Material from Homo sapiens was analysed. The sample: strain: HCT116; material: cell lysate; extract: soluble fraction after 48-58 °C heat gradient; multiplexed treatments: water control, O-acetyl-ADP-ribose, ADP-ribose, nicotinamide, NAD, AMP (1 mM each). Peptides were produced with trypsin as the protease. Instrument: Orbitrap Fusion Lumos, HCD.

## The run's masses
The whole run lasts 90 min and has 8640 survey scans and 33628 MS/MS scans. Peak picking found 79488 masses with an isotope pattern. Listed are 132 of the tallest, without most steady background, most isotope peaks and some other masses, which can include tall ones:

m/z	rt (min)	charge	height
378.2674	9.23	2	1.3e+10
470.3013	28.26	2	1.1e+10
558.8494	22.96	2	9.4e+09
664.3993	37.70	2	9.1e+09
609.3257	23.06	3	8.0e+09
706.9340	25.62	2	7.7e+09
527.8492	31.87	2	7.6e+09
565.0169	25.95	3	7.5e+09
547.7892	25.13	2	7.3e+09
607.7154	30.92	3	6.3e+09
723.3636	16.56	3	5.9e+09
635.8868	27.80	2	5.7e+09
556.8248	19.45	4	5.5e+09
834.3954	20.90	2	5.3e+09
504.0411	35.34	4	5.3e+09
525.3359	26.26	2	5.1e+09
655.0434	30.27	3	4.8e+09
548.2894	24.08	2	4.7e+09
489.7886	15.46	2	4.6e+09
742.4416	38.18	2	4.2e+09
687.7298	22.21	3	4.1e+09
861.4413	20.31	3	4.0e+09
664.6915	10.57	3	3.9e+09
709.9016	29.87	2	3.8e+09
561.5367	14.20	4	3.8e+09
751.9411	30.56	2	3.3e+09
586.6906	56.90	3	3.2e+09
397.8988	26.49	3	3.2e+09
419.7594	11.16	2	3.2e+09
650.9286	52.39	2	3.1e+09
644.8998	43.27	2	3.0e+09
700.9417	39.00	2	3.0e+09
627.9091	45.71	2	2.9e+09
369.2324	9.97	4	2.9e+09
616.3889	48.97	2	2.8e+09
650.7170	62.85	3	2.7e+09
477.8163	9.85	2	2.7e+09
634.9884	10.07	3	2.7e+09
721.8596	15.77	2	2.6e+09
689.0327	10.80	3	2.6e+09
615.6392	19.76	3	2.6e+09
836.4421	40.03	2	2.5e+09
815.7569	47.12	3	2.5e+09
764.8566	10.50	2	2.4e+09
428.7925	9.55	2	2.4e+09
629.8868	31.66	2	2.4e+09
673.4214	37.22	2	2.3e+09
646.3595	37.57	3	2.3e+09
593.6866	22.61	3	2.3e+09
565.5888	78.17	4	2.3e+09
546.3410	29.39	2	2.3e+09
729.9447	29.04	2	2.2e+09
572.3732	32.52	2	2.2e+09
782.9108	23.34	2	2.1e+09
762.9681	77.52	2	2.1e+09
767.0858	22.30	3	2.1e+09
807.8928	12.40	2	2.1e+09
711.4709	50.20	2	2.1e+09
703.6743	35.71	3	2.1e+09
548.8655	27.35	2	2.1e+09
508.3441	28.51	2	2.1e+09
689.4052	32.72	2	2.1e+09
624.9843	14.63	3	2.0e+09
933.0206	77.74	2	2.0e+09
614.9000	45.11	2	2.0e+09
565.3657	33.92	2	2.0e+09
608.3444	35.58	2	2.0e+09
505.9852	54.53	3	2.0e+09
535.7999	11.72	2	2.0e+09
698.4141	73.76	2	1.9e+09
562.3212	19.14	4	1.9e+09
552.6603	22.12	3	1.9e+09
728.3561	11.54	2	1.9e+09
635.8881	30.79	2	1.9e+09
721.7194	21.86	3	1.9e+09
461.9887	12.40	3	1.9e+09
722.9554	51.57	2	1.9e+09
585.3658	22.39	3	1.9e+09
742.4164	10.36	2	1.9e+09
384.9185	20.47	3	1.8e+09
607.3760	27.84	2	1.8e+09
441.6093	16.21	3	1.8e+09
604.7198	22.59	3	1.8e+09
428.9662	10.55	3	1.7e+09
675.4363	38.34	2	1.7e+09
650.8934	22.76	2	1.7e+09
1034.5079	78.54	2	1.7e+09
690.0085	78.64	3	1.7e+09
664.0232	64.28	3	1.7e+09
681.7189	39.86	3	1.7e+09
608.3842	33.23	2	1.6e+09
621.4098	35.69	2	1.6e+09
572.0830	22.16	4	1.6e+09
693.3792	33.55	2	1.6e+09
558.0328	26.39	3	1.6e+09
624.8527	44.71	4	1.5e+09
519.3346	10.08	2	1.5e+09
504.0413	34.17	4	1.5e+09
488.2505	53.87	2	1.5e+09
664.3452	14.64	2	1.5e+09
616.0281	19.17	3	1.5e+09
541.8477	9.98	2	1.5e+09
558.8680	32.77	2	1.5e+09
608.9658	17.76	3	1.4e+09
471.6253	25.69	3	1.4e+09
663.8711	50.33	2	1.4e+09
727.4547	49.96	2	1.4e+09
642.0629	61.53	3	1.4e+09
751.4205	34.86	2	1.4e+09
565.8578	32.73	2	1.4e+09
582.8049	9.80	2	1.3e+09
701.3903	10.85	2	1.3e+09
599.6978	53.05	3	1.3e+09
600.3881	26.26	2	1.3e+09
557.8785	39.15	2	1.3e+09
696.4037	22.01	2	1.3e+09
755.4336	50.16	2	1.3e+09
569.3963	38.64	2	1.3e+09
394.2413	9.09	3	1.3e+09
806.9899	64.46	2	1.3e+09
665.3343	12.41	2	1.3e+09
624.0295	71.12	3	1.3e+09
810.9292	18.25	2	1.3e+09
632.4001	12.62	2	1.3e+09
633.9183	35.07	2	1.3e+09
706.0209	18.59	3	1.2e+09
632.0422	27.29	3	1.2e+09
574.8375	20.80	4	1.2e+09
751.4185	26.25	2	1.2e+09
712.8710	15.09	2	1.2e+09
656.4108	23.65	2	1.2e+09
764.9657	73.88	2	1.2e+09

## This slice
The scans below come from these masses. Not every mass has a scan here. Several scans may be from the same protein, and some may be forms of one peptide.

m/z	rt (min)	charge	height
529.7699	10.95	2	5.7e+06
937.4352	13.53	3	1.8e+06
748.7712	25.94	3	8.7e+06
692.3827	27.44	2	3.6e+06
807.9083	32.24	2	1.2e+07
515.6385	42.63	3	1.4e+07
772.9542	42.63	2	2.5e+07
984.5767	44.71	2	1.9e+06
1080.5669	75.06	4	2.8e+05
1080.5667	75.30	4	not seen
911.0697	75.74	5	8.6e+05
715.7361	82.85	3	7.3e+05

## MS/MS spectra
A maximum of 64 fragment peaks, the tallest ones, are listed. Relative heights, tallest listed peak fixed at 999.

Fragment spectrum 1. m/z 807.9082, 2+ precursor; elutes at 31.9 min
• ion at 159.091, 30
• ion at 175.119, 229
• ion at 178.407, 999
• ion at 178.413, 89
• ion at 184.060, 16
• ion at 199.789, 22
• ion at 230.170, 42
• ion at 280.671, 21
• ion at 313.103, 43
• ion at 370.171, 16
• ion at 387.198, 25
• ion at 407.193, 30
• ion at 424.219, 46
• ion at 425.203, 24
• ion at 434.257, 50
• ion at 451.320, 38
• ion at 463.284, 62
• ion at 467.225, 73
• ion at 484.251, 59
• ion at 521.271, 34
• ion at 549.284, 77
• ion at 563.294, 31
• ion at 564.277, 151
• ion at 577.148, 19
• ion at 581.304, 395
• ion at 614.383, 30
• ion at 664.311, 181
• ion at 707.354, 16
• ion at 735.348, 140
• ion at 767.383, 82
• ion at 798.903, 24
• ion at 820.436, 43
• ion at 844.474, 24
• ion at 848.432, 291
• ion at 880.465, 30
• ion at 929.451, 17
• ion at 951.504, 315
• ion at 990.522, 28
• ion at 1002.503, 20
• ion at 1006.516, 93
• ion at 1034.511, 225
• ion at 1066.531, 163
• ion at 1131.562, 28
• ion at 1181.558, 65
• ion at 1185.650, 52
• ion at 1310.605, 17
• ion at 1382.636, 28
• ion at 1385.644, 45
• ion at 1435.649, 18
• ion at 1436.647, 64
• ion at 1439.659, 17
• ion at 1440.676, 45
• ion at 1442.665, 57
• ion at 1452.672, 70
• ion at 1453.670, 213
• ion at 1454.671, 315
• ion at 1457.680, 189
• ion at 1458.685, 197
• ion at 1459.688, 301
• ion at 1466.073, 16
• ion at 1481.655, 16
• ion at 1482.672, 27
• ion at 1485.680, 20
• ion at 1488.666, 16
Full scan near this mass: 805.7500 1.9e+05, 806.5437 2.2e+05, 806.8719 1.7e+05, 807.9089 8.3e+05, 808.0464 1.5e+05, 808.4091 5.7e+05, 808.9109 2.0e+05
Fragment assignments: 159.091 -> Imm-W, 175.119 -> y1, 370.171 -> y3-NH3, 387.198 -> y3, 407.193 -> internal PPPD, 434.257 -> b1, 467.225 -> y4-NH3, 484.251 -> y4, 549.284 -> b2, 563.294 -> y5-H2O, 564.277 -> y5-NH3, 581.304 -> y5, 664.311 -> b3, 707.354 -> a4, 735.348 -> b4, 767.383 -> y6, 798.903 -> parent-H2O++, 820.436 -> a5, 848.432 -> b5, 880.465 -> y7, 951.504 -> y8, 1006.516 -> a6, 1034.511 -> b6, 1066.531 -> y9, 1131.562 -> b7, 1181.558 -> y10
Proposed peptide: [TMTpro]-EDDALWPPPDR
Certainty: very high
Source protein: Protein mago nashi homolog 2 (MAGOHB, Q96A72) (or a close relative)

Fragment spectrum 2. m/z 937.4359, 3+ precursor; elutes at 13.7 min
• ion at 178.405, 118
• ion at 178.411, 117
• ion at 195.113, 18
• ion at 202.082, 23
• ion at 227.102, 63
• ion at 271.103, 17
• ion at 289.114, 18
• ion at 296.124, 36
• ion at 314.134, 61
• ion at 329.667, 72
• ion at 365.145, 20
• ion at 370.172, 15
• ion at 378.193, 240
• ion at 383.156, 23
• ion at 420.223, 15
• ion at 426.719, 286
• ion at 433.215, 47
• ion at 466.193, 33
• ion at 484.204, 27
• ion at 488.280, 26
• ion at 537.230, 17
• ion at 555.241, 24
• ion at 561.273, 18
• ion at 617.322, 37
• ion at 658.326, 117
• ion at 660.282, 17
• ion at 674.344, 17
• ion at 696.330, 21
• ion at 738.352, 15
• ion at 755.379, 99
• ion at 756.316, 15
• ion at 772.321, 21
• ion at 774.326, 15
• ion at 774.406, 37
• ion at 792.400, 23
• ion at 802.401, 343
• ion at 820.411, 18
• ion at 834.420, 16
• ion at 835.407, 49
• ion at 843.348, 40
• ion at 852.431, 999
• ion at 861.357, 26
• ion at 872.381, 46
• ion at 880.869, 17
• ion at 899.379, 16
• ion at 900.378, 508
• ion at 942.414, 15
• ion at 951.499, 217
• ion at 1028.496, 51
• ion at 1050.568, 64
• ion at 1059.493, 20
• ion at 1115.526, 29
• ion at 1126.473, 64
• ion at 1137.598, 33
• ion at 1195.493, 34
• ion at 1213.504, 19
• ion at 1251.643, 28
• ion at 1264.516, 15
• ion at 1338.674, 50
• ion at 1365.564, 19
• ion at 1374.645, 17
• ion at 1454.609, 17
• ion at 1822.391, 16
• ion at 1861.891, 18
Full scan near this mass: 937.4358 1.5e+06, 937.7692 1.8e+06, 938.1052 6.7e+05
Fragment assignments: 195.113 -> internal PP, 202.082 -> internal SN, 227.102 -> internal PE, 271.103 -> internal SNS-H2O, 289.114 -> internal SNS, 296.124 -> internal PES-H2O, 314.134 -> internal PES, 329.667 -> y7++, 378.193 -> y8++, 420.223 -> internal PPPQ, 426.719 -> y9++, 433.215 -> y5, 488.280 -> b3-H3PO4, 561.273 -> y6, 617.322 -> b4-H3PO4, 658.326 -> y7, 674.344 -> b5-H3PO4, 738.352 -> y8-NH3, 755.379 -> y8, 772.321 -> b5, 802.401 -> b6-H3PO4, 834.420 -> y9-H2O, 835.407 -> y9-NH3, 852.431 -> y9, 872.381 -> a6, 900.378 -> b6, 951.499 -> y10, 1028.496 -> b8-H3PO4, 1050.568 -> y11, 1115.526 -> b9-H3PO4, 1126.473 -> b8, 1137.598 -> y12, 1195.493 -> b9-H2O, 1213.504 -> b9, 1251.643 -> y13, 1338.674 -> y14, 1374.645 -> b12-H3PO4, 1454.609 -> b12-H2O
Proposed peptide: [TMTpro]-GGS[Phospho]EGQPESSTASNSVVPPPQGGSGR
Certainty: high
Source protein: NHS-like protein 3 (NHSL3, Q9P206)

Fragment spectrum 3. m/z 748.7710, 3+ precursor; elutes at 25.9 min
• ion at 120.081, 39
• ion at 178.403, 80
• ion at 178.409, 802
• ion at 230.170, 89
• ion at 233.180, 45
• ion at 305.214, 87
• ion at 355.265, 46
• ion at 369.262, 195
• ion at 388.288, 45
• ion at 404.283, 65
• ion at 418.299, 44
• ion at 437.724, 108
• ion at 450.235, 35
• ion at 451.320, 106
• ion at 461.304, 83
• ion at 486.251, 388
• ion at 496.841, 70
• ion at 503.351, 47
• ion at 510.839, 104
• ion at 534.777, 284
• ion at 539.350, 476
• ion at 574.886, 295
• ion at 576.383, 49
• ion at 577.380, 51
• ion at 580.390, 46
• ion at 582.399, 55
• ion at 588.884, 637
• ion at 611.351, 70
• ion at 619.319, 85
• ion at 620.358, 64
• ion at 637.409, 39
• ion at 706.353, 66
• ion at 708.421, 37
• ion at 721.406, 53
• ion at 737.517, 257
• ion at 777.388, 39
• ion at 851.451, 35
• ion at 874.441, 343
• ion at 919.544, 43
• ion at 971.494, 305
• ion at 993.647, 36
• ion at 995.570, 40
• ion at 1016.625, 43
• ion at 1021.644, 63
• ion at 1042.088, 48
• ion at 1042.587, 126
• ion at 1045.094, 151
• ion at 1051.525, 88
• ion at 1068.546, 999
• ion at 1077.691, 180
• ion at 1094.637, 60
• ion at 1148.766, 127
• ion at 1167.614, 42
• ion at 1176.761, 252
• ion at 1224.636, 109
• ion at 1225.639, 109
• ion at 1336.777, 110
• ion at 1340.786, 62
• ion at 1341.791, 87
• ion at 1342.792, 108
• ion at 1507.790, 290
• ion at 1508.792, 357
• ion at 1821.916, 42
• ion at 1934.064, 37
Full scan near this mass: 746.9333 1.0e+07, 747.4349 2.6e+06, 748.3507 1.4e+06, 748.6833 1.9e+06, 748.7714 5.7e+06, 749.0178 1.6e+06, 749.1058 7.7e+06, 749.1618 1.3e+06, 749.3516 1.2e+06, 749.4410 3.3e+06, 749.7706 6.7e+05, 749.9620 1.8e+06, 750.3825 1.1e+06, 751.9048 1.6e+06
Fragment assignments: 305.214 -> whole tag, 369.262 -> b1++, 437.724 -> y8++, 450.235 -> internal PPPAS, 461.304 -> b3++, 486.251 -> y9++, 510.839 -> b4++, 534.777 -> y10++, 539.350 -> b5++, 588.884 -> b6++, 619.319 -> y5, 637.409 -> b7++, 706.353 -> y6, 737.517 -> b1, 777.388 -> y7, 874.441 -> y8, 971.494 -> y9, 1051.525 -> y10-NH3, 1068.546 -> y10, 1077.691 -> b5, 1148.766 -> a6, 1167.614 -> y11, 1176.761 -> b6, 1224.636 -> y12, 1225.639 -> y12 isotope, 1507.790 -> y15, 1508.792 -> y15 isotope
Proposed peptide: [TMTpro]-K[TMTpro]PSVGVPPPASPSYPR
Certainty: very high
Source protein: NHS-like protein 3 (NHSL3, Q9P206)

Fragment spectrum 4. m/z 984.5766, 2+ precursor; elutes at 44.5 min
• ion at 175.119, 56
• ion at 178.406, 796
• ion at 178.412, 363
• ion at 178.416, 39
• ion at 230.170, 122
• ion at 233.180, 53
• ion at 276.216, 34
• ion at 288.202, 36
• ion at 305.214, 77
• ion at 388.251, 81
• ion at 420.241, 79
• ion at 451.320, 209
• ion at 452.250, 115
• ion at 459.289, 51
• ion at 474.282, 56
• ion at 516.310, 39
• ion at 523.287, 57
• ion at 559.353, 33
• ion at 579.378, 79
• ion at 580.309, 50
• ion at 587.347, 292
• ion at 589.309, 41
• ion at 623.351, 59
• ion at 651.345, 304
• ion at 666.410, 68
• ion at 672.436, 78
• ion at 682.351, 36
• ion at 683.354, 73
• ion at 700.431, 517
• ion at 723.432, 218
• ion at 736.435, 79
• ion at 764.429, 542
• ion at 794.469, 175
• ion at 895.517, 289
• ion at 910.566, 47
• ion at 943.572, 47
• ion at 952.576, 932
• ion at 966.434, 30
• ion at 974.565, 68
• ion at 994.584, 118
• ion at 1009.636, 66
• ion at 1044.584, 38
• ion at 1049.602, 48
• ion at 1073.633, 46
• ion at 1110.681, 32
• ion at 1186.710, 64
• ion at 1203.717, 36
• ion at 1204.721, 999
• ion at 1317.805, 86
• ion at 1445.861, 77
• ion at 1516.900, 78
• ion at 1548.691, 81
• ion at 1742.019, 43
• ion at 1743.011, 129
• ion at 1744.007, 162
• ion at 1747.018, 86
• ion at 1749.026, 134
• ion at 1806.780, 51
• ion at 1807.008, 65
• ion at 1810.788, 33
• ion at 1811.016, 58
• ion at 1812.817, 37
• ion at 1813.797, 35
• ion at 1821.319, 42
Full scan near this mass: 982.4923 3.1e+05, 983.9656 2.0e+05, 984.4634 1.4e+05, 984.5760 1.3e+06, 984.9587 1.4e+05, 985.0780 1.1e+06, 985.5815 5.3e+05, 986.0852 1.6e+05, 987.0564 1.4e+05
Fragment assignments: 305.214 -> whole tag, 451.320 -> y1, 452.250 -> b1, 459.289 -> b2-CH4SO, 516.310 -> b3-CH4SO, 523.287 -> b2, 579.378 -> y2, 580.309 -> b3, 587.347 -> b4-CH4SO, 623.351 -> a4, 651.345 -> b4, 666.410 -> y3, 700.431 -> b5-CH4SO, 723.432 -> y4, 736.435 -> a5, 764.429 -> b5, 794.469 -> y5, 895.517 -> y6, 910.566 -> b7-CH4SO, 952.576 -> parent-CH4SO++, 974.565 -> b7, 994.584 -> y7, 1009.636 -> b8-CH4SO, 1073.633 -> b8, 1110.681 -> b9-CH4SO, 1186.710 -> y9-H2O, 1204.721 -> y9, 1317.805 -> y10, 1445.861 -> y12, 1516.900 -> y13
Proposed peptide: [TMTpro]-M[Oxidation]AGAIPLVTAGSQK[TMTpro]
Certainty: very high
Source protein: Quinone oxidoreductase PIG3 (TP53I3, Q53FA7)

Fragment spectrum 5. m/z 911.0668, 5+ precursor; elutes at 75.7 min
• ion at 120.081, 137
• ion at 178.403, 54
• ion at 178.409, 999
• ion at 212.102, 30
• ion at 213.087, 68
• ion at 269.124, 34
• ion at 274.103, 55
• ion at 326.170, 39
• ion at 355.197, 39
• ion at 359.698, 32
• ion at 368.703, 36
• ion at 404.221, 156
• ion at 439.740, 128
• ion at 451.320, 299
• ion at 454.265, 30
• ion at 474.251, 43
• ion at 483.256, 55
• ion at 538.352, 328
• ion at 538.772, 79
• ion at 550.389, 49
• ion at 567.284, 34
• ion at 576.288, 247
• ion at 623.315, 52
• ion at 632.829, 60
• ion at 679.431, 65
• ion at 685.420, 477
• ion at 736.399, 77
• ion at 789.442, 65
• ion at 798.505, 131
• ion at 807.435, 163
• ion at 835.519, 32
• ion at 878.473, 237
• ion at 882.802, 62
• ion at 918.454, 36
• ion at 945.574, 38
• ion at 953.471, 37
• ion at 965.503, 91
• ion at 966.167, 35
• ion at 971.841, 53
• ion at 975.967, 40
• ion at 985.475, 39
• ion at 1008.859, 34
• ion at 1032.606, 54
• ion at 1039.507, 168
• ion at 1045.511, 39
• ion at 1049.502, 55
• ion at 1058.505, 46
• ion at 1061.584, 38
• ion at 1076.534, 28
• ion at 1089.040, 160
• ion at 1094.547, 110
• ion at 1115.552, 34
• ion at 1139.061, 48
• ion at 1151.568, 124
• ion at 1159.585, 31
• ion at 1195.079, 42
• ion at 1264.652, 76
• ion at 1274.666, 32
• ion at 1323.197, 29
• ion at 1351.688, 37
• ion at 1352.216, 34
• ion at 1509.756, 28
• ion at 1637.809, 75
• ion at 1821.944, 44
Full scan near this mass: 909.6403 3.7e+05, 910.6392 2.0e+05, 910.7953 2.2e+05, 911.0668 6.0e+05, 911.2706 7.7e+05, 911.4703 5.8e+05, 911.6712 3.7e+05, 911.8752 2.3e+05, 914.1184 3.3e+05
Fragment assignments: 120.081 -> Imm-F, 213.087 -> internal PN[Deamidated], 274.103 -> internal SEG, 451.320 -> y1, 538.352 -> y2, 623.315 -> b3, 685.420 -> y3, 736.399 -> b4, 798.505 -> y4, 807.435 -> b5, 878.473 -> b6, 945.574 -> y5, 965.503 -> b7, 1032.606 -> y6, 1061.584 -> y17++, 1076.534 -> b8-H2O, 1094.547 -> b8, 1151.568 -> b9, 1264.652 -> b10, 1274.666 -> y21++, 1323.197 -> y22++, 1351.688 -> b11, 1509.756 -> b13, 1637.809 -> b14
Proposed peptide: [TMTpro]-AC[Carbamidomethyl]SLAASEGLSSAQPN[Deamidated]GPPEAEPRPPQSPASTASFIFSK[TMTpro]
Certainty: low
Also possible: [TMTpro]-AC[Carbamidomethyl]SLAASEGLSSAQPNGPPEAEPRPPQSPASTASFIFSK[TMTpro] at M+1 - very low
Source protein: NHS-like protein 3 (NHSL3, Q9P206)

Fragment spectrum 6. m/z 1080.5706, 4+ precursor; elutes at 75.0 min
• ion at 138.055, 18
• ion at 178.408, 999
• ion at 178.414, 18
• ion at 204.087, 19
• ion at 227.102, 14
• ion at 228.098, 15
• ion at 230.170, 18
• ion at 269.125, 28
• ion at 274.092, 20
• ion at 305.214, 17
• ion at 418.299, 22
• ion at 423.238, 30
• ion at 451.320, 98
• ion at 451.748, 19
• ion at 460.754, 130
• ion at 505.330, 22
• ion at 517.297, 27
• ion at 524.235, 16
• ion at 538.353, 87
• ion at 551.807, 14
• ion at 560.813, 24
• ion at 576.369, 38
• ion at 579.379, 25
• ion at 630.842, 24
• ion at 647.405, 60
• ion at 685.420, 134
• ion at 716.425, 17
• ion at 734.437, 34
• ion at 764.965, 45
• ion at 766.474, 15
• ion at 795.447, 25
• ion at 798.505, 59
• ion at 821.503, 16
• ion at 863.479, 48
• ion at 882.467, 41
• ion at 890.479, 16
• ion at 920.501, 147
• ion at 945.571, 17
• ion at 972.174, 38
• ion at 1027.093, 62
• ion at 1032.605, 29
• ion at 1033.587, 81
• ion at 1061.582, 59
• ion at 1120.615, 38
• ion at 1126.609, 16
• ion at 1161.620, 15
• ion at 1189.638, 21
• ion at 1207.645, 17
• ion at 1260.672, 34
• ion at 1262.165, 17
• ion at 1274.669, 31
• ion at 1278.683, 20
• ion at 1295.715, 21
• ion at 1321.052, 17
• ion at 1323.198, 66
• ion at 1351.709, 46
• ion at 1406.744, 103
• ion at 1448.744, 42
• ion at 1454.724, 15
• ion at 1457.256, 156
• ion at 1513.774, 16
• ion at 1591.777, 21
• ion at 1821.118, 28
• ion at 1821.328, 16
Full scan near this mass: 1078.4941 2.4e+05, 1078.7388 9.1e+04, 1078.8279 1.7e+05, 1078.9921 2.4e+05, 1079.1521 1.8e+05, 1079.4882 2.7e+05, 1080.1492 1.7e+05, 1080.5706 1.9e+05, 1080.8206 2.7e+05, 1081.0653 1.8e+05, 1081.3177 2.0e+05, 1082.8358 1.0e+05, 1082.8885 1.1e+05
Fragment assignments: 227.102 -> internal PE, 269.125 -> internal PNG, 305.214 -> whole tag, 451.320 -> y1, 505.330 -> b2, 524.235 -> internal PPEAE, 538.353 -> y2, 576.369 -> b3, 647.405 -> b4, 685.420 -> y3, 716.425 -> b5-H2O, 734.437 -> b5, 798.505 -> y4, 863.479 -> b6, 882.467 -> y22+++, 920.501 -> b7, 945.571 -> y5, 1032.605 -> y6, 1033.587 -> b8, 1061.582 -> y17++, 1120.615 -> b9, 1161.620 -> y19++, 1189.638 -> b10-H2O, 1207.645 -> b10, 1260.672 -> b11-H2O, 1278.683 -> b11, 1351.709 -> y23++, 1406.744 -> b12, 1448.744 -> y25-NH3++, 1457.256 -> y25++
Proposed peptide: [TMTpro]-SLAASEGLSSAQPNGPPEAEPRPPQSPASTASFIFSK[TMTpro]
Certainty: very high
Source protein: NHS-like protein 3 (NHSL3, Q9P206)

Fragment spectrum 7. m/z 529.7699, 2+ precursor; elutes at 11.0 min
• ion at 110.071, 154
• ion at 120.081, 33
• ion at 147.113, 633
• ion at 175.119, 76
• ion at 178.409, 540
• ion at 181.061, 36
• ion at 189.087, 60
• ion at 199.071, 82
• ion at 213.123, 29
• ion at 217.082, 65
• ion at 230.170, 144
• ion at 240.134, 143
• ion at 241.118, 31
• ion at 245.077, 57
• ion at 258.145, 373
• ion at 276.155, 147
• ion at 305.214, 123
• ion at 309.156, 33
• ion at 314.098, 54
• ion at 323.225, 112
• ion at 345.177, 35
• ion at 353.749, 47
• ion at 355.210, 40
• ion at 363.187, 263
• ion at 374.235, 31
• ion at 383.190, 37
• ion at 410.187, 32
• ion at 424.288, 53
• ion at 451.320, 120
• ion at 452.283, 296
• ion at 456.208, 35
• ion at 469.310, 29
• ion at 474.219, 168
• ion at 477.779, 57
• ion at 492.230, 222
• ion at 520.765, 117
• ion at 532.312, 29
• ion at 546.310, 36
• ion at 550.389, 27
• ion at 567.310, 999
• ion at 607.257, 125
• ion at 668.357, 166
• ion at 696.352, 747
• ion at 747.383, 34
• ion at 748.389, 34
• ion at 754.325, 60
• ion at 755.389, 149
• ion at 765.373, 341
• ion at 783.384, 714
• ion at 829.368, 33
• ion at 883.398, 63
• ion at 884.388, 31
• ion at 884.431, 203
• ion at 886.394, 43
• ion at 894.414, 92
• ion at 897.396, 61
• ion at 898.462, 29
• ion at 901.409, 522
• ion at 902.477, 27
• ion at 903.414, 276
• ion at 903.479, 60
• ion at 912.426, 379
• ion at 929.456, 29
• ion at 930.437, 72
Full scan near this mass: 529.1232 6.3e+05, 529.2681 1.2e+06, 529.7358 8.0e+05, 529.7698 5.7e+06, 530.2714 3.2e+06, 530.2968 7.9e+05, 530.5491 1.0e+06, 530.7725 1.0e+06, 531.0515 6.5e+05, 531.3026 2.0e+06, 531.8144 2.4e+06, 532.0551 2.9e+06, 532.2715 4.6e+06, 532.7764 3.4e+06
Fragment assignments: 120.081 -> Imm-F, 189.087 -> internal ES-CO, 199.071 -> internal ES-H2O, 217.082 -> internal ES, 258.145 -> y3-H2O, 276.155 -> y3, 305.214 -> whole tag, 345.177 -> y4-H2O, 363.187 -> y4, 474.219 -> y5-H2O, 492.230 -> y5, 520.765 -> parent-H2O++, 567.310 -> b2, 668.357 -> a3, 696.352 -> b3, 755.389 -> a4, 765.373 -> b4-H2O, 783.384 -> b4
Proposed peptide: [TMTpro]-DFESSGL
Certainty: low
Also possible: [TMTpro]-FDESSGL - very low
Source protein: Tubulin-specific chaperone C (TBCC, Q15814), if the peptide is right

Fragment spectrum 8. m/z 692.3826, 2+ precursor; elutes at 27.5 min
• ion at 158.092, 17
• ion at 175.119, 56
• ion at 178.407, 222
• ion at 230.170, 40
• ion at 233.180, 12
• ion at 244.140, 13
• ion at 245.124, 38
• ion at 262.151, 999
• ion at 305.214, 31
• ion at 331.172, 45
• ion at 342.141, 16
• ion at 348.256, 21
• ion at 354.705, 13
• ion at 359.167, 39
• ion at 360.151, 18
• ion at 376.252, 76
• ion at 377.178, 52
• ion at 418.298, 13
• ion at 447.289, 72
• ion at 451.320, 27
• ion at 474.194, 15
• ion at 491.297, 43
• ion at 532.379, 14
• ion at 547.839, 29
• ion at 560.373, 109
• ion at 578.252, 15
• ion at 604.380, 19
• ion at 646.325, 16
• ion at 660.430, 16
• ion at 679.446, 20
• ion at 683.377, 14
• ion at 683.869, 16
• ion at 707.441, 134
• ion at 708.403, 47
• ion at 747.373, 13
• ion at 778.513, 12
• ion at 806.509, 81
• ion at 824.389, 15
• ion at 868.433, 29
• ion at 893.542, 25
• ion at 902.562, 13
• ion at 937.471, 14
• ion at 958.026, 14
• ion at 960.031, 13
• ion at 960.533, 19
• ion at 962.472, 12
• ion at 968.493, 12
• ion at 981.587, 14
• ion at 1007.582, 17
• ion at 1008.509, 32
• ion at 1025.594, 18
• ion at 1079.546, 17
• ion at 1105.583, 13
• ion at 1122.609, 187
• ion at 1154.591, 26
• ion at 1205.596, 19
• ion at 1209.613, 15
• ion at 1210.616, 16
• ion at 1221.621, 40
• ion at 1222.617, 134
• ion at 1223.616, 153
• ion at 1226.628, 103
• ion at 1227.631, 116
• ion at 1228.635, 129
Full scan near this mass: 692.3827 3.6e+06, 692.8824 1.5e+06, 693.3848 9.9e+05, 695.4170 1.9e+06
Fragment assignments: 158.092 -> y1-NH3, 175.119 -> y1, 244.140 -> y2-H2O, 245.124 -> y2-NH3, 262.151 -> y2, 305.214 -> whole tag, 348.256 -> a1, 359.167 -> y3-H2O, 360.151 -> y3-NH3, 376.252 -> b1, 377.178 -> y3, 447.289 -> b2, 474.194 -> y4-NH3, 532.379 -> a3, 560.373 -> b3, 578.252 -> y5, 679.446 -> a4, 683.377 -> parent-H2O++, 683.869 -> parent-NH3++, 707.441 -> b4, 778.513 -> a5, 806.509 -> b5, 824.389 -> y7, 893.542 -> b6, 937.471 -> y8, 1007.582 -> b7, 1008.509 -> y9, 1105.583 -> b8-NH3, 1122.609 -> b8
Proposed peptide: [TMTpro]-AALFVSNN[Deamidated]SR
Certainty: very high
Source protein: Chronophin (PDXP, Q96GD0)

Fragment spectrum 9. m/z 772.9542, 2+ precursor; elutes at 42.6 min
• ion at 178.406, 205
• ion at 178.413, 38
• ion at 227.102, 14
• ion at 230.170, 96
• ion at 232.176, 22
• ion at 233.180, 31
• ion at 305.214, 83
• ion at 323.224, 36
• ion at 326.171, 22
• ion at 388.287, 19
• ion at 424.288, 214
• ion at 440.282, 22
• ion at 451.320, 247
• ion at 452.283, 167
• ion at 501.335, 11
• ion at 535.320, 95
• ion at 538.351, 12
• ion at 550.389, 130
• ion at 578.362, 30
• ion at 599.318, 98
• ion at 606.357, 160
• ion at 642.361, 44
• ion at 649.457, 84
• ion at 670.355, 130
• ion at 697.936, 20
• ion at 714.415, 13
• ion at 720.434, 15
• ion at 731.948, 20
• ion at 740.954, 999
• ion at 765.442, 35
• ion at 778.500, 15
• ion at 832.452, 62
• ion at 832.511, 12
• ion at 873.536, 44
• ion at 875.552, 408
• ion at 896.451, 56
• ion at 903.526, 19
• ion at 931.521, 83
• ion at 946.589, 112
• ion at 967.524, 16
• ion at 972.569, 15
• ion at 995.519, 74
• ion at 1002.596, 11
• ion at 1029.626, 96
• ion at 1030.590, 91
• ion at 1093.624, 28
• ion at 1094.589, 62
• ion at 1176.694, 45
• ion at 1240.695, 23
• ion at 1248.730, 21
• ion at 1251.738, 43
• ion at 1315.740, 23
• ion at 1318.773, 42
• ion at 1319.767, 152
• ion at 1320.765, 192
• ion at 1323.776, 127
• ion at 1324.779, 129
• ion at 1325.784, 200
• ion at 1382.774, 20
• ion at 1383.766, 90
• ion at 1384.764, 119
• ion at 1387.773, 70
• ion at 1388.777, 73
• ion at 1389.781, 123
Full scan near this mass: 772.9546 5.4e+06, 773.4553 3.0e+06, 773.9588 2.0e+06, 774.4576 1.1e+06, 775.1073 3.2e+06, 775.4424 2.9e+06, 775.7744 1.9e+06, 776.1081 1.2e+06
Fragment assignments: 305.214 -> whole tag, 326.171 -> internal PEV, 424.288 -> a1, 451.320 -> y1, 452.283 -> b1, 535.320 -> b2-CH4SO, 550.389 -> y2, 599.318 -> b2, 606.357 -> b3-CH4SO, 642.361 -> a3, 649.457 -> y3, 670.355 -> b3, 740.954 -> parent-CH4SO++, 778.500 -> y4, 832.452 -> b5-CH4SO, 875.552 -> y5, 896.451 -> b5, 931.521 -> b6-CH4SO, 946.589 -> y6, 967.524 -> a6, 995.519 -> b6, 1029.626 -> y7-CH4SO, 1030.590 -> b7-CH4SO, 1093.624 -> y7, 1094.589 -> b7
Proposed peptide: [TMTpro]-FM[Oxidation]APEVVK[TMTpro]
Certainty: very high
Source protein: Peripheral plasma membrane protein CASK (CASK, O14936)

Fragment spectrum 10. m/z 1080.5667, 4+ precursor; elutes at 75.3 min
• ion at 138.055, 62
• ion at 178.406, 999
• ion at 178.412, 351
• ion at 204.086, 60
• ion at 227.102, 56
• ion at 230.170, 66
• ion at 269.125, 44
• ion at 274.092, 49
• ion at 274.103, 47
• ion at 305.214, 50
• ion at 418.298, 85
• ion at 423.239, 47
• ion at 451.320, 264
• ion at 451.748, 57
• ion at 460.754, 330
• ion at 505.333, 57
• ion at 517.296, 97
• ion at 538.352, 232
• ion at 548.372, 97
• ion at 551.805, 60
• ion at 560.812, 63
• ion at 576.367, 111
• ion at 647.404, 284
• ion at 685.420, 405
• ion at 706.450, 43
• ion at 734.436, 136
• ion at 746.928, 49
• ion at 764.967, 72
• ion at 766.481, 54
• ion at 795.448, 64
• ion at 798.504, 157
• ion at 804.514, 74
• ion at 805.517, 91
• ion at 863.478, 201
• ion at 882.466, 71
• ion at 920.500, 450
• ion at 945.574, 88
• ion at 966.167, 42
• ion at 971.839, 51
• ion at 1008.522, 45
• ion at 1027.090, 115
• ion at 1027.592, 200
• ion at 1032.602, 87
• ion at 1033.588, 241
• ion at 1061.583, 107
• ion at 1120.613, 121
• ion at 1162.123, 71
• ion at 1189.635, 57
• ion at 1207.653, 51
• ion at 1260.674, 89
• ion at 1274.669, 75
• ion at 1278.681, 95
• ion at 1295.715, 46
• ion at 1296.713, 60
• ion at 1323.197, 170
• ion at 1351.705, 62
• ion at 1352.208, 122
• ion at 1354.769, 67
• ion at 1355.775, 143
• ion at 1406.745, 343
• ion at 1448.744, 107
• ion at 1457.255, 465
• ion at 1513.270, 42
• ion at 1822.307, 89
The same precursor as scan 6 and at about the same time. The peaks in common include scan 6's y3, y4, y5, y6, y17++, y22+++, y23++ and y25++.
Fragment assignments: 227.102 -> internal PE, 269.125 -> internal PNG, 274.103 -> internal SEG, 305.214 -> whole tag, 451.320 -> y1, 505.333 -> b2, 538.352 -> y2, 548.372 -> a3, 576.367 -> b3, 647.404 -> b4, 685.420 -> y3, 734.436 -> b5, 798.504 -> y4, 863.478 -> b6, 882.466 -> y22+++, 920.500 -> b7, 945.574 -> y5, 971.839 -> y25+++, 1032.602 -> y6, 1033.588 -> b8, 1061.583 -> y17++, 1120.613 -> b9, 1189.635 -> b10-H2O, 1207.653 -> b10, 1260.674 -> b11-H2O, 1278.681 -> b11, 1351.705 -> y23++, 1352.208 -> y23++ isotope, 1406.745 -> b12, 1448.744 -> y25-NH3++, 1457.255 -> y25++
Proposed peptide: [TMTpro]-SLAASEGLSSAQPNGPPEAEPRPPQSPASTASFIFSK[TMTpro]
Certainty: very high
Source protein: NHS-like protein 3 (NHSL3, Q9P206)

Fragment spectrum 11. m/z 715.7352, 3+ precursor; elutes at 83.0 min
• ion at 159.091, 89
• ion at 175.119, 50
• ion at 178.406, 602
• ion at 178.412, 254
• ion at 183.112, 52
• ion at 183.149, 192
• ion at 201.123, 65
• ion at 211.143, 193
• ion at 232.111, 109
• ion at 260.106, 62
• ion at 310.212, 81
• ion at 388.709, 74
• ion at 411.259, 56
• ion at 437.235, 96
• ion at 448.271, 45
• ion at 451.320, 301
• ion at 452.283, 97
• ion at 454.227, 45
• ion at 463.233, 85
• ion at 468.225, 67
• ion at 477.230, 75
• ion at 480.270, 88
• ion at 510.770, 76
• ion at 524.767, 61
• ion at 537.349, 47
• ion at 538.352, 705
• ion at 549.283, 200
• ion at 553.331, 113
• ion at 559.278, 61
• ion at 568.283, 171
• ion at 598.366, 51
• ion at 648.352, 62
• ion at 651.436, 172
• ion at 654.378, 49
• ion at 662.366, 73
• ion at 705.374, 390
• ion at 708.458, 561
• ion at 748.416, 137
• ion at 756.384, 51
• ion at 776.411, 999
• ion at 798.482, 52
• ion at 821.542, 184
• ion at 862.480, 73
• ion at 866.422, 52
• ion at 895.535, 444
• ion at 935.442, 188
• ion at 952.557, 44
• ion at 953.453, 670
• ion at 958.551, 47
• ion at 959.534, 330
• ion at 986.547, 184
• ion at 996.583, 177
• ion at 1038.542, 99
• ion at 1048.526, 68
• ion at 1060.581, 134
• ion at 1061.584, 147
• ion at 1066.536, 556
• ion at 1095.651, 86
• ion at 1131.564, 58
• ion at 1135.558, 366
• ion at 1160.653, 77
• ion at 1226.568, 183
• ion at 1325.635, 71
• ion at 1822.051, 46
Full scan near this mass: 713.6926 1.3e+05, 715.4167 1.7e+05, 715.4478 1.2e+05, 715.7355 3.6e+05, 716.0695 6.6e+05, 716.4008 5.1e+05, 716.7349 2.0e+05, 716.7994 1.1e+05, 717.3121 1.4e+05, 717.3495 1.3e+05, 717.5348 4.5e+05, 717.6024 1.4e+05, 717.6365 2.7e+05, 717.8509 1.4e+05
Fragment assignments: 175.119 -> y1, 310.212 -> internal PLV, 411.259 -> internal PLVT, 448.271 -> y8-CH4SO++, 480.270 -> y8++, 549.283 -> b2, 598.366 -> y5-CH4SO, 648.352 -> b3, 662.366 -> y5, 705.374 -> b4, 748.416 -> a5, 776.411 -> b5, 798.482 -> y7-CH4SO, 862.480 -> y7, 895.535 -> y8-CH4SO, 958.551 -> a7, 959.534 -> y8, 986.547 -> b7, 996.583 -> y9-CH4SO, 1060.581 -> y9, 1061.584 -> y9 isotope, 1095.651 -> y10-CH4SO
Proposed peptide: [TMTpro]-EDVGAPLVTPSLLQM[Oxidation]VR
Certainty: very high
Source protein: NHS-like protein 3 (NHSL3, Q9P206)

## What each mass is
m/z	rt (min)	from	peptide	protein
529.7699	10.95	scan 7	[TMTpro]-DFESSGL (uncertain)	TBCC, if the peptide is right
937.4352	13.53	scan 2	[TMTpro]-GGS[Phospho]EGQPESSTASNSVVPPPQGGSGR	NHSL3
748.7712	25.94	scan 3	[TMTpro]-K[TMTpro]PSVGVPPPASPSYPR	NHSL3
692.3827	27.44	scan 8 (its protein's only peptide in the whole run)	[TMTpro]-AALFVSNN[Deamidated]SR	PDXP (rests on one peptide)
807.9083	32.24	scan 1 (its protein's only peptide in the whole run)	[TMTpro]-EDDALWPPPDR	MAGOHB (or a close relative) (rests on one peptide)
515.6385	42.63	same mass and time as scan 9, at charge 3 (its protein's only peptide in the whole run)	[TMTpro]-FM[Oxidation]APEVVK[TMTpro]	CASK (rests on one peptide)
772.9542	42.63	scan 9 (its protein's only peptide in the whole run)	[TMTpro]-FM[Oxidation]APEVVK[TMTpro]	CASK (rests on one peptide)
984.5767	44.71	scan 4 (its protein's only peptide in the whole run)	[TMTpro]-M[Oxidation]AGAIPLVTAGSQK[TMTpro]	TP53I3 (rests on one peptide)
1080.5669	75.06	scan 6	[TMTpro]-SLAASEGLSSAQPNGPPEAEPRPPQSPASTASFIFSK[TMTpro]	NHSL3
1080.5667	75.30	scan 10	[TMTpro]-SLAASEGLSSAQPNGPPEAEPRPPQSPASTASFIFSK[TMTpro]	NHSL3
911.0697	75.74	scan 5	[TMTpro]-AC[Carbamidomethyl]SLAASEGLSSAQPN[Deamidated]GPPEAEPRPPQSPASTASFIFSK[TMTpro] (uncertain)	NHSL3
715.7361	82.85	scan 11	[TMTpro]-EDVGAPLVTPSLLQM[Oxidation]VR	NHSL3

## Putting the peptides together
- Scans 2, 3, 5, 6, 10 and 11: 5 peptides of NHS-like protein 3 (NHSL3, Q9P206). These scans cover residues 377-402, 813-829, 879-917 and 969-984 of its 1035 residues.